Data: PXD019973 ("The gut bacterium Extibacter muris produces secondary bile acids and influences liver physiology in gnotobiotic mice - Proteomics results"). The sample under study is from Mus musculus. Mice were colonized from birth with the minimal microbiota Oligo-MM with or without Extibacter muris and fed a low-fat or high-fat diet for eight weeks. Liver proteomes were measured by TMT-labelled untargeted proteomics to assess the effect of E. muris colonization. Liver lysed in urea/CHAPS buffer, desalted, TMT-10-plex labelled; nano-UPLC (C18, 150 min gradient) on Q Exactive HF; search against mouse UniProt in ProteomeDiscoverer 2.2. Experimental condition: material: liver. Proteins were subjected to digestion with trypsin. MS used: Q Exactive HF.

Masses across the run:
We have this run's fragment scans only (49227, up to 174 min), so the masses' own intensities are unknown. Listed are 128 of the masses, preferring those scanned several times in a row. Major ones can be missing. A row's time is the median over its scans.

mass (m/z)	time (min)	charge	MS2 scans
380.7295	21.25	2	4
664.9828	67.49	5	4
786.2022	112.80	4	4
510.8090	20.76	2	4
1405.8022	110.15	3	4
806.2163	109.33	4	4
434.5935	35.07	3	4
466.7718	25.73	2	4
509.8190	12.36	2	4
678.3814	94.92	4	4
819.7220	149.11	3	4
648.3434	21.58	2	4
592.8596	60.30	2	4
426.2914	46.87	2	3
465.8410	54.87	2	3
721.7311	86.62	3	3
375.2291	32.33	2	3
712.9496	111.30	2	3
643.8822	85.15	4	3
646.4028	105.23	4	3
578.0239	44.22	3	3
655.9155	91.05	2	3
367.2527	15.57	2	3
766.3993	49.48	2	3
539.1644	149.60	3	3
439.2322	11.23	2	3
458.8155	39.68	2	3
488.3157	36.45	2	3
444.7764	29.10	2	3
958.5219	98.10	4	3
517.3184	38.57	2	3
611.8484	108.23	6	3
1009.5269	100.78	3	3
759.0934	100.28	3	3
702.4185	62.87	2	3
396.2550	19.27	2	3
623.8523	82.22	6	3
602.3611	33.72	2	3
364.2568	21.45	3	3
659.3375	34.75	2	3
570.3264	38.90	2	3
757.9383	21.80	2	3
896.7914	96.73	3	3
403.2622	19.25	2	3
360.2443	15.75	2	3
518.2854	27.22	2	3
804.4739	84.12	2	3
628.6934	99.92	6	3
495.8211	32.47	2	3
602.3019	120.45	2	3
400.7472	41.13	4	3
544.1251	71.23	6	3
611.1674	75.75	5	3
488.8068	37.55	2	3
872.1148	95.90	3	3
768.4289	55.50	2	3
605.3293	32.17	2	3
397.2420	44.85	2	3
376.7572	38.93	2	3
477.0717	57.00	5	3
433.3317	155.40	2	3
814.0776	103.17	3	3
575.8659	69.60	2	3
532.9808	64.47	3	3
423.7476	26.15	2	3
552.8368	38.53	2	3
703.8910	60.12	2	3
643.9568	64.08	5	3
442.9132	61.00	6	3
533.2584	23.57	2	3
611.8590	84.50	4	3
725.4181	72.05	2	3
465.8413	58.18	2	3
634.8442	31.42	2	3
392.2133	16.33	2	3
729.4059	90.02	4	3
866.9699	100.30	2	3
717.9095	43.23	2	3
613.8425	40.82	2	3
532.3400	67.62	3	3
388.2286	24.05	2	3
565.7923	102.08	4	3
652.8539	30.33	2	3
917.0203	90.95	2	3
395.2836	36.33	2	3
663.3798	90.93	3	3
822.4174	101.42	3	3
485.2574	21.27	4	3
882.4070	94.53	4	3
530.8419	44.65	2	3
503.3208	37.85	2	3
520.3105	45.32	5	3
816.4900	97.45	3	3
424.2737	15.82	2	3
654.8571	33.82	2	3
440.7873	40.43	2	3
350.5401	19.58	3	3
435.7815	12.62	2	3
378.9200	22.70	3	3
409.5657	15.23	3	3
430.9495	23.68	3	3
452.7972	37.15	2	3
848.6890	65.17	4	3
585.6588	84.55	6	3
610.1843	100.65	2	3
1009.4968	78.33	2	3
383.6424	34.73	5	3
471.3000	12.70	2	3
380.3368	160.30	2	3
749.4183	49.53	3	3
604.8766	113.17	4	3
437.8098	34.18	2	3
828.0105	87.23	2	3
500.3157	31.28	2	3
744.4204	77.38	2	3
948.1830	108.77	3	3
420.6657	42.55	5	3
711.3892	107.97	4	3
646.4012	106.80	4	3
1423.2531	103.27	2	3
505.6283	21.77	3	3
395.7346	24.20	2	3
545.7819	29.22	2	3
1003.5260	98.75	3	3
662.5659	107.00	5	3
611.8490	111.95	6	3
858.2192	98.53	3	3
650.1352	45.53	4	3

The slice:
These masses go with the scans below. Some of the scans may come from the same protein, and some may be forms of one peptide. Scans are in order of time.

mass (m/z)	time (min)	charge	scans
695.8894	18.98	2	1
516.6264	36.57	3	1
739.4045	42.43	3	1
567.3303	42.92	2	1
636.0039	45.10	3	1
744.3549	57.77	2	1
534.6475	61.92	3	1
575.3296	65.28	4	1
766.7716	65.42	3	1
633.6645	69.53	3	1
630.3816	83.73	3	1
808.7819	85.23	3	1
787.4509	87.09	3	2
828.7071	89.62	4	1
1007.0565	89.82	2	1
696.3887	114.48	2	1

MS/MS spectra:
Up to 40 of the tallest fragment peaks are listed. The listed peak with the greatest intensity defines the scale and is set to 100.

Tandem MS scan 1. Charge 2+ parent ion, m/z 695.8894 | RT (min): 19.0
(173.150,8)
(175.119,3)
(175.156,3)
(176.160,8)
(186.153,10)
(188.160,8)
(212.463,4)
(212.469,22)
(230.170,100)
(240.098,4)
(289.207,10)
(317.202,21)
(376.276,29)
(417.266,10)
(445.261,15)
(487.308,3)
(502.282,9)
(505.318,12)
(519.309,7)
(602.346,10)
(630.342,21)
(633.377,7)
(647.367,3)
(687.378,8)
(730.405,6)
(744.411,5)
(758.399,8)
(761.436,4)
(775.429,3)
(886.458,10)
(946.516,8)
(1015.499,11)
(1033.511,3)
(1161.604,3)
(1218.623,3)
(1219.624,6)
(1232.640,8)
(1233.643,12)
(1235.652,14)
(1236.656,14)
Assignments: 376.276 is y1; 505.318 is y2; 633.377 is y3; 761.436 is y4; 946.516 is y6; 317.202 is b1; 445.261 is b2; 502.282 is b3; 630.342 is b4; 758.399 is b5; 886.458 is b6; 1015.499 is b7; 487.308 is y2-18; 744.411 is y4-17; 289.207 is a1; 417.266 is a2; 602.346 is a4; 730.405 is a5; 687.378 is prec-17^2; 230.170 is intact tag
Proposed peptide: [TMT6plex]-SQGQQQEK[TMT6plex]
ID confidence: confident, 99%

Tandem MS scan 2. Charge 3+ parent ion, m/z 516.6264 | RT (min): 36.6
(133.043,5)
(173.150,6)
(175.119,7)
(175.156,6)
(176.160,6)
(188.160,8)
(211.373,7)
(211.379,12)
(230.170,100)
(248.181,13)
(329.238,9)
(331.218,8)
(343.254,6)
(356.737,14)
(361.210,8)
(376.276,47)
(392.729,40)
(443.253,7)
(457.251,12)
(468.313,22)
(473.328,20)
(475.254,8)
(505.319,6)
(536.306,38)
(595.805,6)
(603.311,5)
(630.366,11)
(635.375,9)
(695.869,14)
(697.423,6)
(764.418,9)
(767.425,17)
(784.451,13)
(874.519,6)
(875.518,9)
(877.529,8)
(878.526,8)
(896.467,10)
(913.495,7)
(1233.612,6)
Assignments: 376.276 is y1; 536.306 is y2; 635.375 is y3; 764.418 is y4; 329.238 is b1; 784.451 is b5; 392.729 is b5^2; 913.495 is b6; 457.251 is b6^2; 468.313 is b2-17; 767.425 is b5-17; 896.467 is b6-17; 133.043 is immonium C(cam); 230.170 is intact tag
Proposed peptide: [TMT6plex]-VRPSDEVC[Carbamidomethyl]K[TMT6plex]
ID confidence: confident, 99%

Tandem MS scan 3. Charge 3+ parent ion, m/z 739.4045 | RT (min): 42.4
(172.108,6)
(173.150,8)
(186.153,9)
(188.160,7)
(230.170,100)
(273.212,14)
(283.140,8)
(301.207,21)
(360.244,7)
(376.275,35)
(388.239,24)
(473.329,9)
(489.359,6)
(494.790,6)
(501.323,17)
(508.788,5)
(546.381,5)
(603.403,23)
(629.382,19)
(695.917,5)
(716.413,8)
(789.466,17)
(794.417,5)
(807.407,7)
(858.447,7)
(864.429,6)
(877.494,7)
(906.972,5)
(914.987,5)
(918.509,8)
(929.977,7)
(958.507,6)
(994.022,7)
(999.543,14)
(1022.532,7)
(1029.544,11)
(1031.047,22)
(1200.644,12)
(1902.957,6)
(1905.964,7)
Assignments: 376.275 is y1; 489.359 is y2; 546.381 is y3; 603.403 is y4; 789.466 is y6; 918.509 is y7; 1200.644 is y10; 794.417 is y14^2; 858.447 is y15^2; 914.987 is y16^2; 958.507 is y17^2; 301.207 is b1; 388.239 is b2; 501.323 is b3; 629.382 is b4; 716.413 is b5; 508.788 is b8^2; 807.407 is b14^2; 864.429 is b16^2; 1029.544 is y8-17; 999.543 is b8-17; 273.212 is a1; 360.244 is a2; 473.329 is a3; 283.140 is int PGQ; 230.170 is intact tag
Proposed peptide: [TMT6plex]-ASLQSGSRPGQEGEGGLK[TMT6plex]
ID confidence: confident, 99%

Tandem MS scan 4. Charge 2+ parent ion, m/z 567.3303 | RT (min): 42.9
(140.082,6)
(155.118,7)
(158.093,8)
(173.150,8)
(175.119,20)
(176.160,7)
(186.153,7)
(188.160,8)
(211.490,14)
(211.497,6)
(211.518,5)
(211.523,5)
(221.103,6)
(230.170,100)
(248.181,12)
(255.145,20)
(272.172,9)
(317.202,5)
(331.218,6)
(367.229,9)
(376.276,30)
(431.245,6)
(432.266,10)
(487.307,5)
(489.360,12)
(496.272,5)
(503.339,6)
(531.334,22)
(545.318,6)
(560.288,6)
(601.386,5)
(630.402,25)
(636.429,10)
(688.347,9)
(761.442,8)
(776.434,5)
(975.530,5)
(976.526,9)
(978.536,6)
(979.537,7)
Assignments: 175.119 is y1; 272.172 is y2; 331.218 is b1; 432.266 is b2; 531.334 is b3; 630.402 is b4; 761.442 is b5; 158.093 is y1-17; 255.145 is y2-17; 503.339 is a3; 230.170 is intact tag
Proposed peptide: [TMT6plex]-TTVVMTPR
ID confidence: confident, 99%

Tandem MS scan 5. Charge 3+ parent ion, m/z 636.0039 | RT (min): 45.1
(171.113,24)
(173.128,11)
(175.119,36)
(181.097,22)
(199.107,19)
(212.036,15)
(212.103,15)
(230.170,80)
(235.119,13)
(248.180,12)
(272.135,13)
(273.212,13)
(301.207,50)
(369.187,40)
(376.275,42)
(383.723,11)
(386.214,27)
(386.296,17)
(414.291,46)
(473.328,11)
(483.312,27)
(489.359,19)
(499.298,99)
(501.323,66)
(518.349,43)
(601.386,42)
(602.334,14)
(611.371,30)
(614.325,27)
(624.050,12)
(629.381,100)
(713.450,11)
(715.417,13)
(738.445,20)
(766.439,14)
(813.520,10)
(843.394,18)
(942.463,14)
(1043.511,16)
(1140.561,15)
Assignments: 175.119 is y1; 386.214 is y3; 499.298 is y4; 614.325 is y5; 843.394 is y7; 942.463 is y8; 1043.511 is y9; 1140.561 is y10; 301.207 is b1; 414.291 is b2; 501.323 is b3; 629.381 is b4; 766.439 is b5; 383.723 is b5^2; 272.135 is y2-17; 369.187 is y3-17; 483.312 is b3-18; 611.371 is b4-18; 273.212 is a1; 386.296 is a2; 473.328 is a3; 601.386 is a4; 738.445 is a5; 171.113 is int PT-28; 181.097 is int PT-18; 199.107 is int PT; 212.103 is int PN; 235.119 is int HP; 230.170 is intact tag
Proposed peptide: [TMT6plex]-ALSQHPTVNDDLPNR
ID confidence: confident, 99%

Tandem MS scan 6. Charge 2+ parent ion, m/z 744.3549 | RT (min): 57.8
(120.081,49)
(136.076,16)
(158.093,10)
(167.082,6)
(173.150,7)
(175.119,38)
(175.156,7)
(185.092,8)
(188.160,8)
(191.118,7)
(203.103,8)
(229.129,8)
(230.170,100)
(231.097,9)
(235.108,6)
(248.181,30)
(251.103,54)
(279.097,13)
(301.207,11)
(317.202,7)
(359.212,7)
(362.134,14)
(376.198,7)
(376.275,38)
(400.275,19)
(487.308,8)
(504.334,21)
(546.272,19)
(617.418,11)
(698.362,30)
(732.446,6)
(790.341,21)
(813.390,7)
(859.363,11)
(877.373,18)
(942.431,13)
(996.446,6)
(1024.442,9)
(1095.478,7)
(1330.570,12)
Assignments: 175.119 is y1; 698.362 is y6; 813.390 is y7; 942.431 is y8; 317.202 is b1; 546.272 is b3; 790.341 is b5; 877.373 is b6; 1024.442 is b7; 1095.478 is b8; 158.093 is y1-17; 229.129 is y2-17; 376.198 is y3-17; 859.363 is b6-18; 996.446 is a7; 120.081 is immonium F; 230.170 is intact tag
Proposed peptide: [TMT6plex]-SNDEDSFAFAR
ID confidence: confident, 99%

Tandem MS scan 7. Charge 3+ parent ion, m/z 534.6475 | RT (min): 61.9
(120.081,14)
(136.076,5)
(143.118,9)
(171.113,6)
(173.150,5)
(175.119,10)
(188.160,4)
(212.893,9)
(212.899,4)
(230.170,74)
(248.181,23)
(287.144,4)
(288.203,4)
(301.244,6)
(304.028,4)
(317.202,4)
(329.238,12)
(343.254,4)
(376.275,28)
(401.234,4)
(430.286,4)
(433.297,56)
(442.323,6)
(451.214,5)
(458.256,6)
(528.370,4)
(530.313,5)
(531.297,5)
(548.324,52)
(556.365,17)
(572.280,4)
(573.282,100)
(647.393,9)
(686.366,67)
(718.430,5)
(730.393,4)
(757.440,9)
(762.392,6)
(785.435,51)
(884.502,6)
Assignments: 376.275 is y1; 433.297 is y2; 548.324 is y3; 647.393 is y4; 718.430 is y5; 458.256 is b2; 573.282 is b3; 686.366 is b4; 785.435 is b5; 884.502 is b6; 530.313 is y3-18; 531.297 is y3-17; 757.440 is a5; 143.118 is int VA-28; 171.113 is int VA; 230.170 is intact tag
Proposed peptide: [TMT6plex]-NNDLVVAVN[Deamidated]GK[TMT6plex]
ID confidence: confident, 99%

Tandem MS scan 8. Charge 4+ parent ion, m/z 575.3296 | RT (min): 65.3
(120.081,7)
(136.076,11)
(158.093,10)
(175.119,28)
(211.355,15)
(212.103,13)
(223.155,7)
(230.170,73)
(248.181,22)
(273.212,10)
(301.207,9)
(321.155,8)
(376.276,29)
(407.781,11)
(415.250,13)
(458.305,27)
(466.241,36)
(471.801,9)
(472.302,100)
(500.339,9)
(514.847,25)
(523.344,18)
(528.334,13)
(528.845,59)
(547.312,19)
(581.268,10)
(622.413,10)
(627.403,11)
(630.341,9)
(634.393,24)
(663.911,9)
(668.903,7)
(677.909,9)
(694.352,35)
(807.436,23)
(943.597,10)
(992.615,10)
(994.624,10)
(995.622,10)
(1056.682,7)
Assignments: 175.119 is y1; 466.241 is y3; 581.268 is y4; 694.352 is y5; 807.436 is y6; 407.781 is b3^2; 943.597 is b4; 472.302 is b4^2; 1056.682 is b5; 528.845 is b5^2; 634.393 is b7^2; 677.909 is b8^2; 158.093 is y1-17; 321.155 is y2-17; 668.903 is b8-18^2; 212.103 is int PN; 136.076 is immonium Y; 230.170 is intact tag
Proposed peptide: [TMT6plex]-LK[TMT6plex]NEIPNSHILDQYR
ID confidence: confident, 99%

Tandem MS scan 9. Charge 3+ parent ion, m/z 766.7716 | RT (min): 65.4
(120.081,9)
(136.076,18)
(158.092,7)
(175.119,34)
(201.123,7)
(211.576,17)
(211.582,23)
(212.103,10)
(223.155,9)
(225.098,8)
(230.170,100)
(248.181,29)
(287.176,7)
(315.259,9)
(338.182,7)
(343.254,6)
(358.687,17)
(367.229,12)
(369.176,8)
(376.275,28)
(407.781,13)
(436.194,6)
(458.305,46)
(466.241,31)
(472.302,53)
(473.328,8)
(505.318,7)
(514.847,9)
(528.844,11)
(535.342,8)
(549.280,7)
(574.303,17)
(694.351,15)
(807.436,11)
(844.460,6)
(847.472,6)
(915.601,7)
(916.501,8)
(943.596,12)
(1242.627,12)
The same neutral mass as scan 8, in a different charge state and at about the same time. The peaks in common include scan 8's b3^2, b4, b4^2, b5^2, y1, y3, y5 and y6.
Assignments: 175.119 is y1; 338.182 is y2; 466.241 is y3; 694.351 is y5; 807.436 is y6; 1242.627 is y10; 343.254 is b1; 407.781 is b3^2; 943.596 is b4; 472.302 is b4^2; 528.844 is b5^2; 158.092 is y1-17; 315.259 is a1; 915.601 is a4; 436.194 is int PNSH; 549.280 is int PNSHI; 136.076 is immonium Y; 230.170 is intact tag
Proposed peptide: [TMT6plex]-LK[TMT6plex]NEIPNSHILDQYR
ID confidence: confident, 99%

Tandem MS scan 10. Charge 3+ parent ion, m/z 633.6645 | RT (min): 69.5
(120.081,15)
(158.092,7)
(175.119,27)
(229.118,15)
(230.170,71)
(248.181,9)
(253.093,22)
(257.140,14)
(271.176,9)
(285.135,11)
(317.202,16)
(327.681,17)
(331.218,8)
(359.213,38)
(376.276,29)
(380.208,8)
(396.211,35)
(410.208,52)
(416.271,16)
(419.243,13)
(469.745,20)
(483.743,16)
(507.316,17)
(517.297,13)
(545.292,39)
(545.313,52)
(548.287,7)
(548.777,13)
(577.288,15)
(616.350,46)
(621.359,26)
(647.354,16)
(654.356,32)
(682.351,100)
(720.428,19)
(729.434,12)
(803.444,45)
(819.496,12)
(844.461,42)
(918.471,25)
Assignments: 175.119 is y1; 419.243 is y3; 548.287 is y4; 647.354 is y5; 803.444 is y7; 918.471 is y8; 317.202 is b1; 416.271 is b2; 545.313 is b3; 616.350 is b4; 729.434 is b5; 844.461 is b6; 548.777 is b8^2; 577.288 is b9^2; 158.092 is y1-17; 271.176 is y2-17; 230.170 is intact tag
Proposed peptide: [TMT6plex]-SVEALDHDGVVEMIR
ID confidence: confident, 99%
Further peaks fit a co-eluting peptide: [TMT6plex]-EWHHFLVVNMK[TMT6plex], charge 3, m/z 633.36; its peaks: 376.276 is y1; 507.316 is y2; 545.292 is b2; 621.359 is y3; 682.351 is b3; 720.428 is y4; 819.496 is y5

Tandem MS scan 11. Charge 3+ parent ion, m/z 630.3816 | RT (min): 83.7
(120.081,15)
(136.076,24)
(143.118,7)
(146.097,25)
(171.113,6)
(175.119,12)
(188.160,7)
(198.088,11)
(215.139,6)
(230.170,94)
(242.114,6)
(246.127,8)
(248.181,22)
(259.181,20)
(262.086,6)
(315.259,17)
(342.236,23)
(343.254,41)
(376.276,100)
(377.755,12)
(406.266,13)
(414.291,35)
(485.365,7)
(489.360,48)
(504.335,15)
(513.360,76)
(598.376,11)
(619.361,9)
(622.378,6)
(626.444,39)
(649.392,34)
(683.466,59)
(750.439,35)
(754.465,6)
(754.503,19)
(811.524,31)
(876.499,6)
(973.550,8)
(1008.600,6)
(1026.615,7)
Assignments: 376.276 is y1; 489.360 is y2; 649.392 is y3; 750.439 is y4; 343.254 is b1; 414.291 is b2; 513.360 is b3; 626.444 is b4; 683.466 is b5; 754.503 is b6; 811.524 is b7; 1026.615 is b10; 1008.600 is b10-18; 315.259 is a1; 485.365 is a3; 143.118 is int AV-28; 171.113 is int AV; 215.139 is int LT; 262.086 is int TC[Carbamidomethyl]; 230.170 is intact tag
Proposed peptide: [TMT6plex]-IAVIGAGASGLTC[Carbamidomethyl]IK[TMT6plex]
ID confidence: confident, 99%

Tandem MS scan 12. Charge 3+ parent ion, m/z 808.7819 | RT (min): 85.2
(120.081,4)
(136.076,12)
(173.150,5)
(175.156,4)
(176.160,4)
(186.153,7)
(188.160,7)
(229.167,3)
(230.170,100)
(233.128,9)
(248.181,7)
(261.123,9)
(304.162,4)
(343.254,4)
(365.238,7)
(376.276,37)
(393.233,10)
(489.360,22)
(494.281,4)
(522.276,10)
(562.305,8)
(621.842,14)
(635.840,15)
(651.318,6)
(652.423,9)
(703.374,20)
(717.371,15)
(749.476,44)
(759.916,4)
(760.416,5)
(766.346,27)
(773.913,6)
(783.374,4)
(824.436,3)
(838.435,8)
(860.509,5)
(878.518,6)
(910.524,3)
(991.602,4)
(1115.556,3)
Assignments: 376.276 is y1; 489.360 is y2; 652.423 is y3; 749.476 is y4; 878.518 is y5; 991.602 is y6; 393.233 is b1; 522.276 is b2; 651.318 is b3; 766.346 is b4; 562.305 is b5^2; 635.840 is b6^2; 717.371 is b7^2; 773.913 is b8^2; 838.435 is b9^2; 860.509 is y5-18; 365.238 is a1; 494.281 is a2; 233.128 is int PY-28; 261.123 is int PY; 120.081 is immonium F; 136.076 is immonium Y; 230.170 is intact tag
Proposed peptide: [TMT6plex]-YEEDK[TMT6plex]FYLEPYLK[TMT6plex]
ID confidence: confident, 99%

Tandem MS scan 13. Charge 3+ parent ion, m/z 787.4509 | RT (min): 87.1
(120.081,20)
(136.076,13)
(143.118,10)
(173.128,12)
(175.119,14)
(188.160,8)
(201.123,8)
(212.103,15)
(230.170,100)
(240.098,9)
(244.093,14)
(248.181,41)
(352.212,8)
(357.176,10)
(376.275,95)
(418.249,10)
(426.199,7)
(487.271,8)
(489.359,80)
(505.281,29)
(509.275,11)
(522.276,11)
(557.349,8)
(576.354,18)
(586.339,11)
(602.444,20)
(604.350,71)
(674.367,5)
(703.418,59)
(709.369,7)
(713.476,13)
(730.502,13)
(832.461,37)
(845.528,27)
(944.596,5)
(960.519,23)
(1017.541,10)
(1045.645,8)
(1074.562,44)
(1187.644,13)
Assignments: 376.275 is y1; 489.359 is y2; 602.444 is y3; 730.502 is y4; 845.528 is y5; 944.596 is y6; 1045.645 is y7; 418.249 is b2; 505.281 is b3; 604.350 is b4; 703.418 is b5; 832.461 is b6; 960.519 is b7; 1017.541 is b8; 1074.562 is b9; 1187.644 is b10; 713.476 is y4-17; 487.271 is b3-18; 586.339 is b4-18; 576.354 is a4; 173.128 is int TV-28; 201.123 is int TV; 244.093 is int DQ; 357.176 is int VEQ; 230.170 is intact tag
Proposed peptide: [TMT6plex]-STSVVEQGGIQTVDQLIK[TMT6plex]
ID confidence: confident, 99%

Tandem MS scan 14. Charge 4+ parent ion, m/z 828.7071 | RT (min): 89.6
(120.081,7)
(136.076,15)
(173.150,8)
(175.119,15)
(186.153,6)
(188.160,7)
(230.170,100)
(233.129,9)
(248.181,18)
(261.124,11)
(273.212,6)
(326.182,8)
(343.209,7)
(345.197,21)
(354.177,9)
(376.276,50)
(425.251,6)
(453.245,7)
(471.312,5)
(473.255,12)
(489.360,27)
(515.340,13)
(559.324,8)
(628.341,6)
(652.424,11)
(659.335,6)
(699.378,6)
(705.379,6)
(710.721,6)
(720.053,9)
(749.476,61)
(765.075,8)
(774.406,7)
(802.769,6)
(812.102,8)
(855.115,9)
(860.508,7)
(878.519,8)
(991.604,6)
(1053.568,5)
Relative to scan 12, the neutral mass is about 887.48 Da heavier. Recurring here: that scan's y1, y2, y3, y4, y5 and y6.
Assignments: 376.276 is y1; 489.360 is y2; 652.424 is y3; 749.476 is y4; 878.519 is y5; 991.604 is y6; 345.197 is b1; 473.255 is b2; 659.335 is b3; 559.324 is b5^2; 705.379 is b7^2; 720.053 is b11^3; 774.406 is b12^3; 812.102 is b13^3; 855.115 is b14^3; 860.508 is y5-18; 233.129 is int PY-28; 261.124 is int PY; 120.081 is immonium F; 136.076 is immonium Y; 230.170 is intact tag
Proposed peptide: [TMT6plex]-DQWTK[TMT6plex]YEEDK[TMT6plex]FYLEPYLK[TMT6plex]
ID confidence: confident, 99%

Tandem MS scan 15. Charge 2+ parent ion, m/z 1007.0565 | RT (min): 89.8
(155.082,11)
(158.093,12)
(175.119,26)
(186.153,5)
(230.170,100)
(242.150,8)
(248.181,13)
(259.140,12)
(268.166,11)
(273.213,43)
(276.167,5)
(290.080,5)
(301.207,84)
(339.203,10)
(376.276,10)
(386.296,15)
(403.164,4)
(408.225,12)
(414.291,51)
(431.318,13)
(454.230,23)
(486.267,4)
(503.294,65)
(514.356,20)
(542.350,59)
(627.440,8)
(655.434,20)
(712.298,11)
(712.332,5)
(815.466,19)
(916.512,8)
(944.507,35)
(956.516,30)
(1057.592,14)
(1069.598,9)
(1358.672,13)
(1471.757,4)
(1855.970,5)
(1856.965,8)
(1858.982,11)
Assignments: 175.119 is y1; 276.167 is y2; 503.294 is y4; 956.516 is y9; 1069.598 is y10; 1358.672 is y12; 1471.757 is y13; 301.207 is b1; 414.291 is b2; 542.350 is b3; 655.434 is b4; 815.466 is b5; 944.507 is b6; 1057.592 is b7; 158.093 is y1-17; 259.140 is y2-17; 486.267 is y4-17; 273.213 is a1; 386.296 is a2; 514.356 is a3; 627.440 is a4; 916.512 is a6; 155.082 is int PG; 242.150 is int LQ; 268.166 is int LPG; 290.080 is int C[Carbamidomethyl]E; 339.203 is int PGLA; 403.164 is int IC[Carbamidomethyl]E; 454.230 is int PGLAD; 230.170 is intact tag
Proposed peptide: [TMT6plex]-ALQIC[Carbamidomethyl]ELPGLADQVTR
ID confidence: confident, 99%

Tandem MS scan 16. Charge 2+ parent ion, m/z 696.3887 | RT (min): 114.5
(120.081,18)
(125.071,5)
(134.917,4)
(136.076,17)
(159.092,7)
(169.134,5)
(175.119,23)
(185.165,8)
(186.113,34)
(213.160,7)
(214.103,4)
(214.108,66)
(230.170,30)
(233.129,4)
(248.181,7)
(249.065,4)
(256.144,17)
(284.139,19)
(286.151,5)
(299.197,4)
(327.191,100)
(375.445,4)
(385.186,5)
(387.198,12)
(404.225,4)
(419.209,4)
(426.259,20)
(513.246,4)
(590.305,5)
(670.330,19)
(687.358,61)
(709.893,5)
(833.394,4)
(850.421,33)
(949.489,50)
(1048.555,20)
Assignments: no ion series assigned
Proposed peptide: unidentified

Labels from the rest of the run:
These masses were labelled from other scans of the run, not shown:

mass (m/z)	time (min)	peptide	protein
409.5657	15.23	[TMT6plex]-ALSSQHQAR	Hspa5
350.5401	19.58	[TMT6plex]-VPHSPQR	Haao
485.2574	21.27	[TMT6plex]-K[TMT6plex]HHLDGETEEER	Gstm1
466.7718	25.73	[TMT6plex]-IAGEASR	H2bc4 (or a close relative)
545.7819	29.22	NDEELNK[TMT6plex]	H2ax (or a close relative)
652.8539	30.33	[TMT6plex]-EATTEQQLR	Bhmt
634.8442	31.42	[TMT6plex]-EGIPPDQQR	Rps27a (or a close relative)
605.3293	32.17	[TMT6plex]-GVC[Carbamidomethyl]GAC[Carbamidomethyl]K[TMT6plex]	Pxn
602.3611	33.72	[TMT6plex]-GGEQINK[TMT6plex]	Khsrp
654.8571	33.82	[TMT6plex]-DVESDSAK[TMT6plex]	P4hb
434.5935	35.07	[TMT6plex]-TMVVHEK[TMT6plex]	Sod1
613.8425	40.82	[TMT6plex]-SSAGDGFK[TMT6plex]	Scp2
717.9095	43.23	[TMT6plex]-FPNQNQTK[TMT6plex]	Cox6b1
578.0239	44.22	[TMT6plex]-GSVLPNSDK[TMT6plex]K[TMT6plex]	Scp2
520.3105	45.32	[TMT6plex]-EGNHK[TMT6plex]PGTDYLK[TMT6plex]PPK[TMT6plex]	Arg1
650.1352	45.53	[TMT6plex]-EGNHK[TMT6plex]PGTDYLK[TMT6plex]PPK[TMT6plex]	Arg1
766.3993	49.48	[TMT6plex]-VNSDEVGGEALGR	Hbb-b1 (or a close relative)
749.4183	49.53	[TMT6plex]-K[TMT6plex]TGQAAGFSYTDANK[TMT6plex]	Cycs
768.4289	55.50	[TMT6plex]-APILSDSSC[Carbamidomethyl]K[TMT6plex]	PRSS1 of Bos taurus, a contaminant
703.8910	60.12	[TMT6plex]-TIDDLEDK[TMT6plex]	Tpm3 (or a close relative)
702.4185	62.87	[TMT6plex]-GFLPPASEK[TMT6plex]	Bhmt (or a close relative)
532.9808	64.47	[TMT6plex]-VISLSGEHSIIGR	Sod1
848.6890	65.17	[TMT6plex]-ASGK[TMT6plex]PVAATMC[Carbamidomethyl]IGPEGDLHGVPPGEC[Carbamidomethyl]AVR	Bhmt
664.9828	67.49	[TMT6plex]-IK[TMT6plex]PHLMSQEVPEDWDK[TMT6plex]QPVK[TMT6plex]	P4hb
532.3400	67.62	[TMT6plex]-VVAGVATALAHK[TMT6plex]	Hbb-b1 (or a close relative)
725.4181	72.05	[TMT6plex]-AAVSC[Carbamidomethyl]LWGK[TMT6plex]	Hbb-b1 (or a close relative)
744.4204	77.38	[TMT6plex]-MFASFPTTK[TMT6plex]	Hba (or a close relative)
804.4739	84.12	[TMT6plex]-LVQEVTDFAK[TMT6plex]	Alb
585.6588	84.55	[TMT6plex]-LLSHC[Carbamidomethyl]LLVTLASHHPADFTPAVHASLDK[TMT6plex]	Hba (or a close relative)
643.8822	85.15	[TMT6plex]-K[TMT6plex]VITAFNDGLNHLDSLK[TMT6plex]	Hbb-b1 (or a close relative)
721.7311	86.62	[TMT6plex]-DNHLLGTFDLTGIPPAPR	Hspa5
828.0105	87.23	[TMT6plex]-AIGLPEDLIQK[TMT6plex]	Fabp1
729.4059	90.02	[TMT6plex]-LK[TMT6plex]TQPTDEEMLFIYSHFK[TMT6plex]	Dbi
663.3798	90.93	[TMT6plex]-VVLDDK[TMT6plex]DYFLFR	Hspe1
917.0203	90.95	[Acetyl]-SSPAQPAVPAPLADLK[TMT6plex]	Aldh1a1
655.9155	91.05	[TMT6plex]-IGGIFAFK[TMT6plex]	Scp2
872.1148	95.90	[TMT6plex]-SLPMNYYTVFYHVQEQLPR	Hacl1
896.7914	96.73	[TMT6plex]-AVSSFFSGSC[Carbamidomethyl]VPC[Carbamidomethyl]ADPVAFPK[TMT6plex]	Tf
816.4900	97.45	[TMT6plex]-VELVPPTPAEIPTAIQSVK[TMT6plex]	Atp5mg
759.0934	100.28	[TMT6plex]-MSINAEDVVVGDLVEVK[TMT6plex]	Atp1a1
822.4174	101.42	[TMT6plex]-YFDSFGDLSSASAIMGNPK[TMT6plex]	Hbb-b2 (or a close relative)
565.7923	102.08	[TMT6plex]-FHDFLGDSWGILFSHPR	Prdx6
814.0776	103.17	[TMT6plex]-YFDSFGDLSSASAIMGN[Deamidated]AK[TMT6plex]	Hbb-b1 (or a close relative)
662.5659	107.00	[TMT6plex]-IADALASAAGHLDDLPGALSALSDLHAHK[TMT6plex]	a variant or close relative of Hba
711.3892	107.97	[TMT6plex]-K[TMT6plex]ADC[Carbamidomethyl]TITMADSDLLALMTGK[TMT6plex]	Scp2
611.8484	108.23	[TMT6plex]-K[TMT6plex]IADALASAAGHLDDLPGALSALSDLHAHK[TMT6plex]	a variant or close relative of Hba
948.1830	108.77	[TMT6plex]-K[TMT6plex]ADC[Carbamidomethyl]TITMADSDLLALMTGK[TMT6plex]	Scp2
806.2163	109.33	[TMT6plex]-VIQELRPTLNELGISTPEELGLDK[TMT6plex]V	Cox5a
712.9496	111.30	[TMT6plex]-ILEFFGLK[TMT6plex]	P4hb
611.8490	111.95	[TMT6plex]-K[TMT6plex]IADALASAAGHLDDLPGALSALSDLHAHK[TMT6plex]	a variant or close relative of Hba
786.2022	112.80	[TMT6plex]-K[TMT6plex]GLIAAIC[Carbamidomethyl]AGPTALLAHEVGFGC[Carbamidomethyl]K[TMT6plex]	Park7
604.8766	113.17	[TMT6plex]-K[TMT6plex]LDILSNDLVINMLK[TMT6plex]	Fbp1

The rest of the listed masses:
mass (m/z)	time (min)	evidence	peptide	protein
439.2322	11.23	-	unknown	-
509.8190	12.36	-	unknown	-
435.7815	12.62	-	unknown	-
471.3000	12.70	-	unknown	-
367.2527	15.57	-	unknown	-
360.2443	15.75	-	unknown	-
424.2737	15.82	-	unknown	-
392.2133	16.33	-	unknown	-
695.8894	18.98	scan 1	[TMT6plex]-SQGQQQEK[TMT6plex]	Agfg1
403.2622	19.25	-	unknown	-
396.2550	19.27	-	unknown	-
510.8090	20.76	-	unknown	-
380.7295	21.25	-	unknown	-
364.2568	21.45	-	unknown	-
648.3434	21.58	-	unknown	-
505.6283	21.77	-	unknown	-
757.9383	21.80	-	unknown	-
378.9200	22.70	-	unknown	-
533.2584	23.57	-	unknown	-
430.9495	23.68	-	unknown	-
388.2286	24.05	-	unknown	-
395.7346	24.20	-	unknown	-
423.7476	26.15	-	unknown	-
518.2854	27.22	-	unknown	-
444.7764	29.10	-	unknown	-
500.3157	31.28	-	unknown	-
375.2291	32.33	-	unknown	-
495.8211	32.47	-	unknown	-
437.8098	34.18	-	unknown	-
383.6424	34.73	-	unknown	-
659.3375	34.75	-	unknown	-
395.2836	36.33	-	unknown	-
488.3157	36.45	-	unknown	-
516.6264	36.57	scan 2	[TMT6plex]-VRPSDEVC[Carbamidomethyl]K[TMT6plex]	Cbs
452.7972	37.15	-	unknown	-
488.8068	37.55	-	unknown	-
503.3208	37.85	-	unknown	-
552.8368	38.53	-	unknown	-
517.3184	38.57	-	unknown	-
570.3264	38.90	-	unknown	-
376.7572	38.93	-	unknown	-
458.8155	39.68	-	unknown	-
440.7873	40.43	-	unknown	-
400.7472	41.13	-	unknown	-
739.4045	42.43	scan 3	[TMT6plex]-ASLQSGSRPGQEGEGGLK[TMT6plex]	Hexim1
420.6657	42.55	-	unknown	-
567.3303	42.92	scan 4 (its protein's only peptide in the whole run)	[TMT6plex]-TTVVMTPR	F2 (rests on one peptide)
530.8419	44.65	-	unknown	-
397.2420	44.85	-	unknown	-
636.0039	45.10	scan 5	[TMT6plex]-ALSQHPTVNDDLPNR	Fmo5
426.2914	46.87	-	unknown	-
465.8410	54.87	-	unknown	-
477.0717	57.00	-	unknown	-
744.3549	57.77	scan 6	[TMT6plex]-SNDEDSFAFAR	Cbs
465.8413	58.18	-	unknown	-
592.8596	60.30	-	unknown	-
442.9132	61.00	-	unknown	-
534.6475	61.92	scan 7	[TMT6plex]-NNDLVVAVN[Deamidated]GK[TMT6plex]	Pdzk1
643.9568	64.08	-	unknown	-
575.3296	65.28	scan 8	[TMT6plex]-LK[TMT6plex]NEIPNSHILDQYR	Cbs
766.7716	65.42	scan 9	[TMT6plex]-LK[TMT6plex]NEIPNSHILDQYR	Cbs
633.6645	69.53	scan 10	[TMT6plex]-SVEALDHDGVVEMIR	Pdzk1
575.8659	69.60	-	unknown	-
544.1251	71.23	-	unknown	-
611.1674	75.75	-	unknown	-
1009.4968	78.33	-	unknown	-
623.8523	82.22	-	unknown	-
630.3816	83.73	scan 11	[TMT6plex]-IAVIGAGASGLTC[Carbamidomethyl]IK[TMT6plex]	Fmo5
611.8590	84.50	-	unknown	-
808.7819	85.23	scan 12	[TMT6plex]-YEEDK[TMT6plex]FYLEPYLK[TMT6plex]	Uqcrb
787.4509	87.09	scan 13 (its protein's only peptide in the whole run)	[TMT6plex]-STSVVEQGGIQTVDQLIK[TMT6plex]	Pdcd6ip (rests on one peptide)
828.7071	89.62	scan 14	[TMT6plex]-DQWTK[TMT6plex]YEEDK[TMT6plex]FYLEPYLK[TMT6plex]	Uqcrb
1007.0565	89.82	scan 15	[TMT6plex]-ALQIC[Carbamidomethyl]ELPGLADQVTR	Mavs
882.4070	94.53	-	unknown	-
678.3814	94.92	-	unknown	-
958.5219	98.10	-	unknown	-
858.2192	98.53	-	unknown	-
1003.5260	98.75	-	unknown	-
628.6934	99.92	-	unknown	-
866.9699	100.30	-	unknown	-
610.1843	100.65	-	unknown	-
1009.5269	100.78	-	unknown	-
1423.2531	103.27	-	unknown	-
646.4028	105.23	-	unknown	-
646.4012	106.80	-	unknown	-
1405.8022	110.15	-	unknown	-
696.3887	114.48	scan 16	unknown	-
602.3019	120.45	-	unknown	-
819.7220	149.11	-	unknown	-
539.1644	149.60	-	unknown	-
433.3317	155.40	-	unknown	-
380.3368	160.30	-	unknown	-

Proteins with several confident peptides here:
- Scans 2, 6, 8 and 9: 3 peptides of Cystathionine beta-synthase (Cbs, Q91WT9). These scans cover residues 207-221, 323-333 and 469-477 of its 561 residues.
- Scans 5 and 11: 2 peptides of Flavin-containing monooxygenase 5 (Fmo5, P97872). These scans cover residues 6-20 and 278-292 of its 533 residues.
- Scans 7 and 10: 2 peptides of Na(+)/H(+) exchange regulatory cofactor NHE-RF3 (Pdzk1, Q9JIL4). These scans cover residues 284-309 of its 519 residues.
- Scans 12 and 14: 2 peptides of Cytochrome b-c1 complex subunit 7 (Uqcrb, Q9D855). These scans cover residues 79-96 of its 111 residues.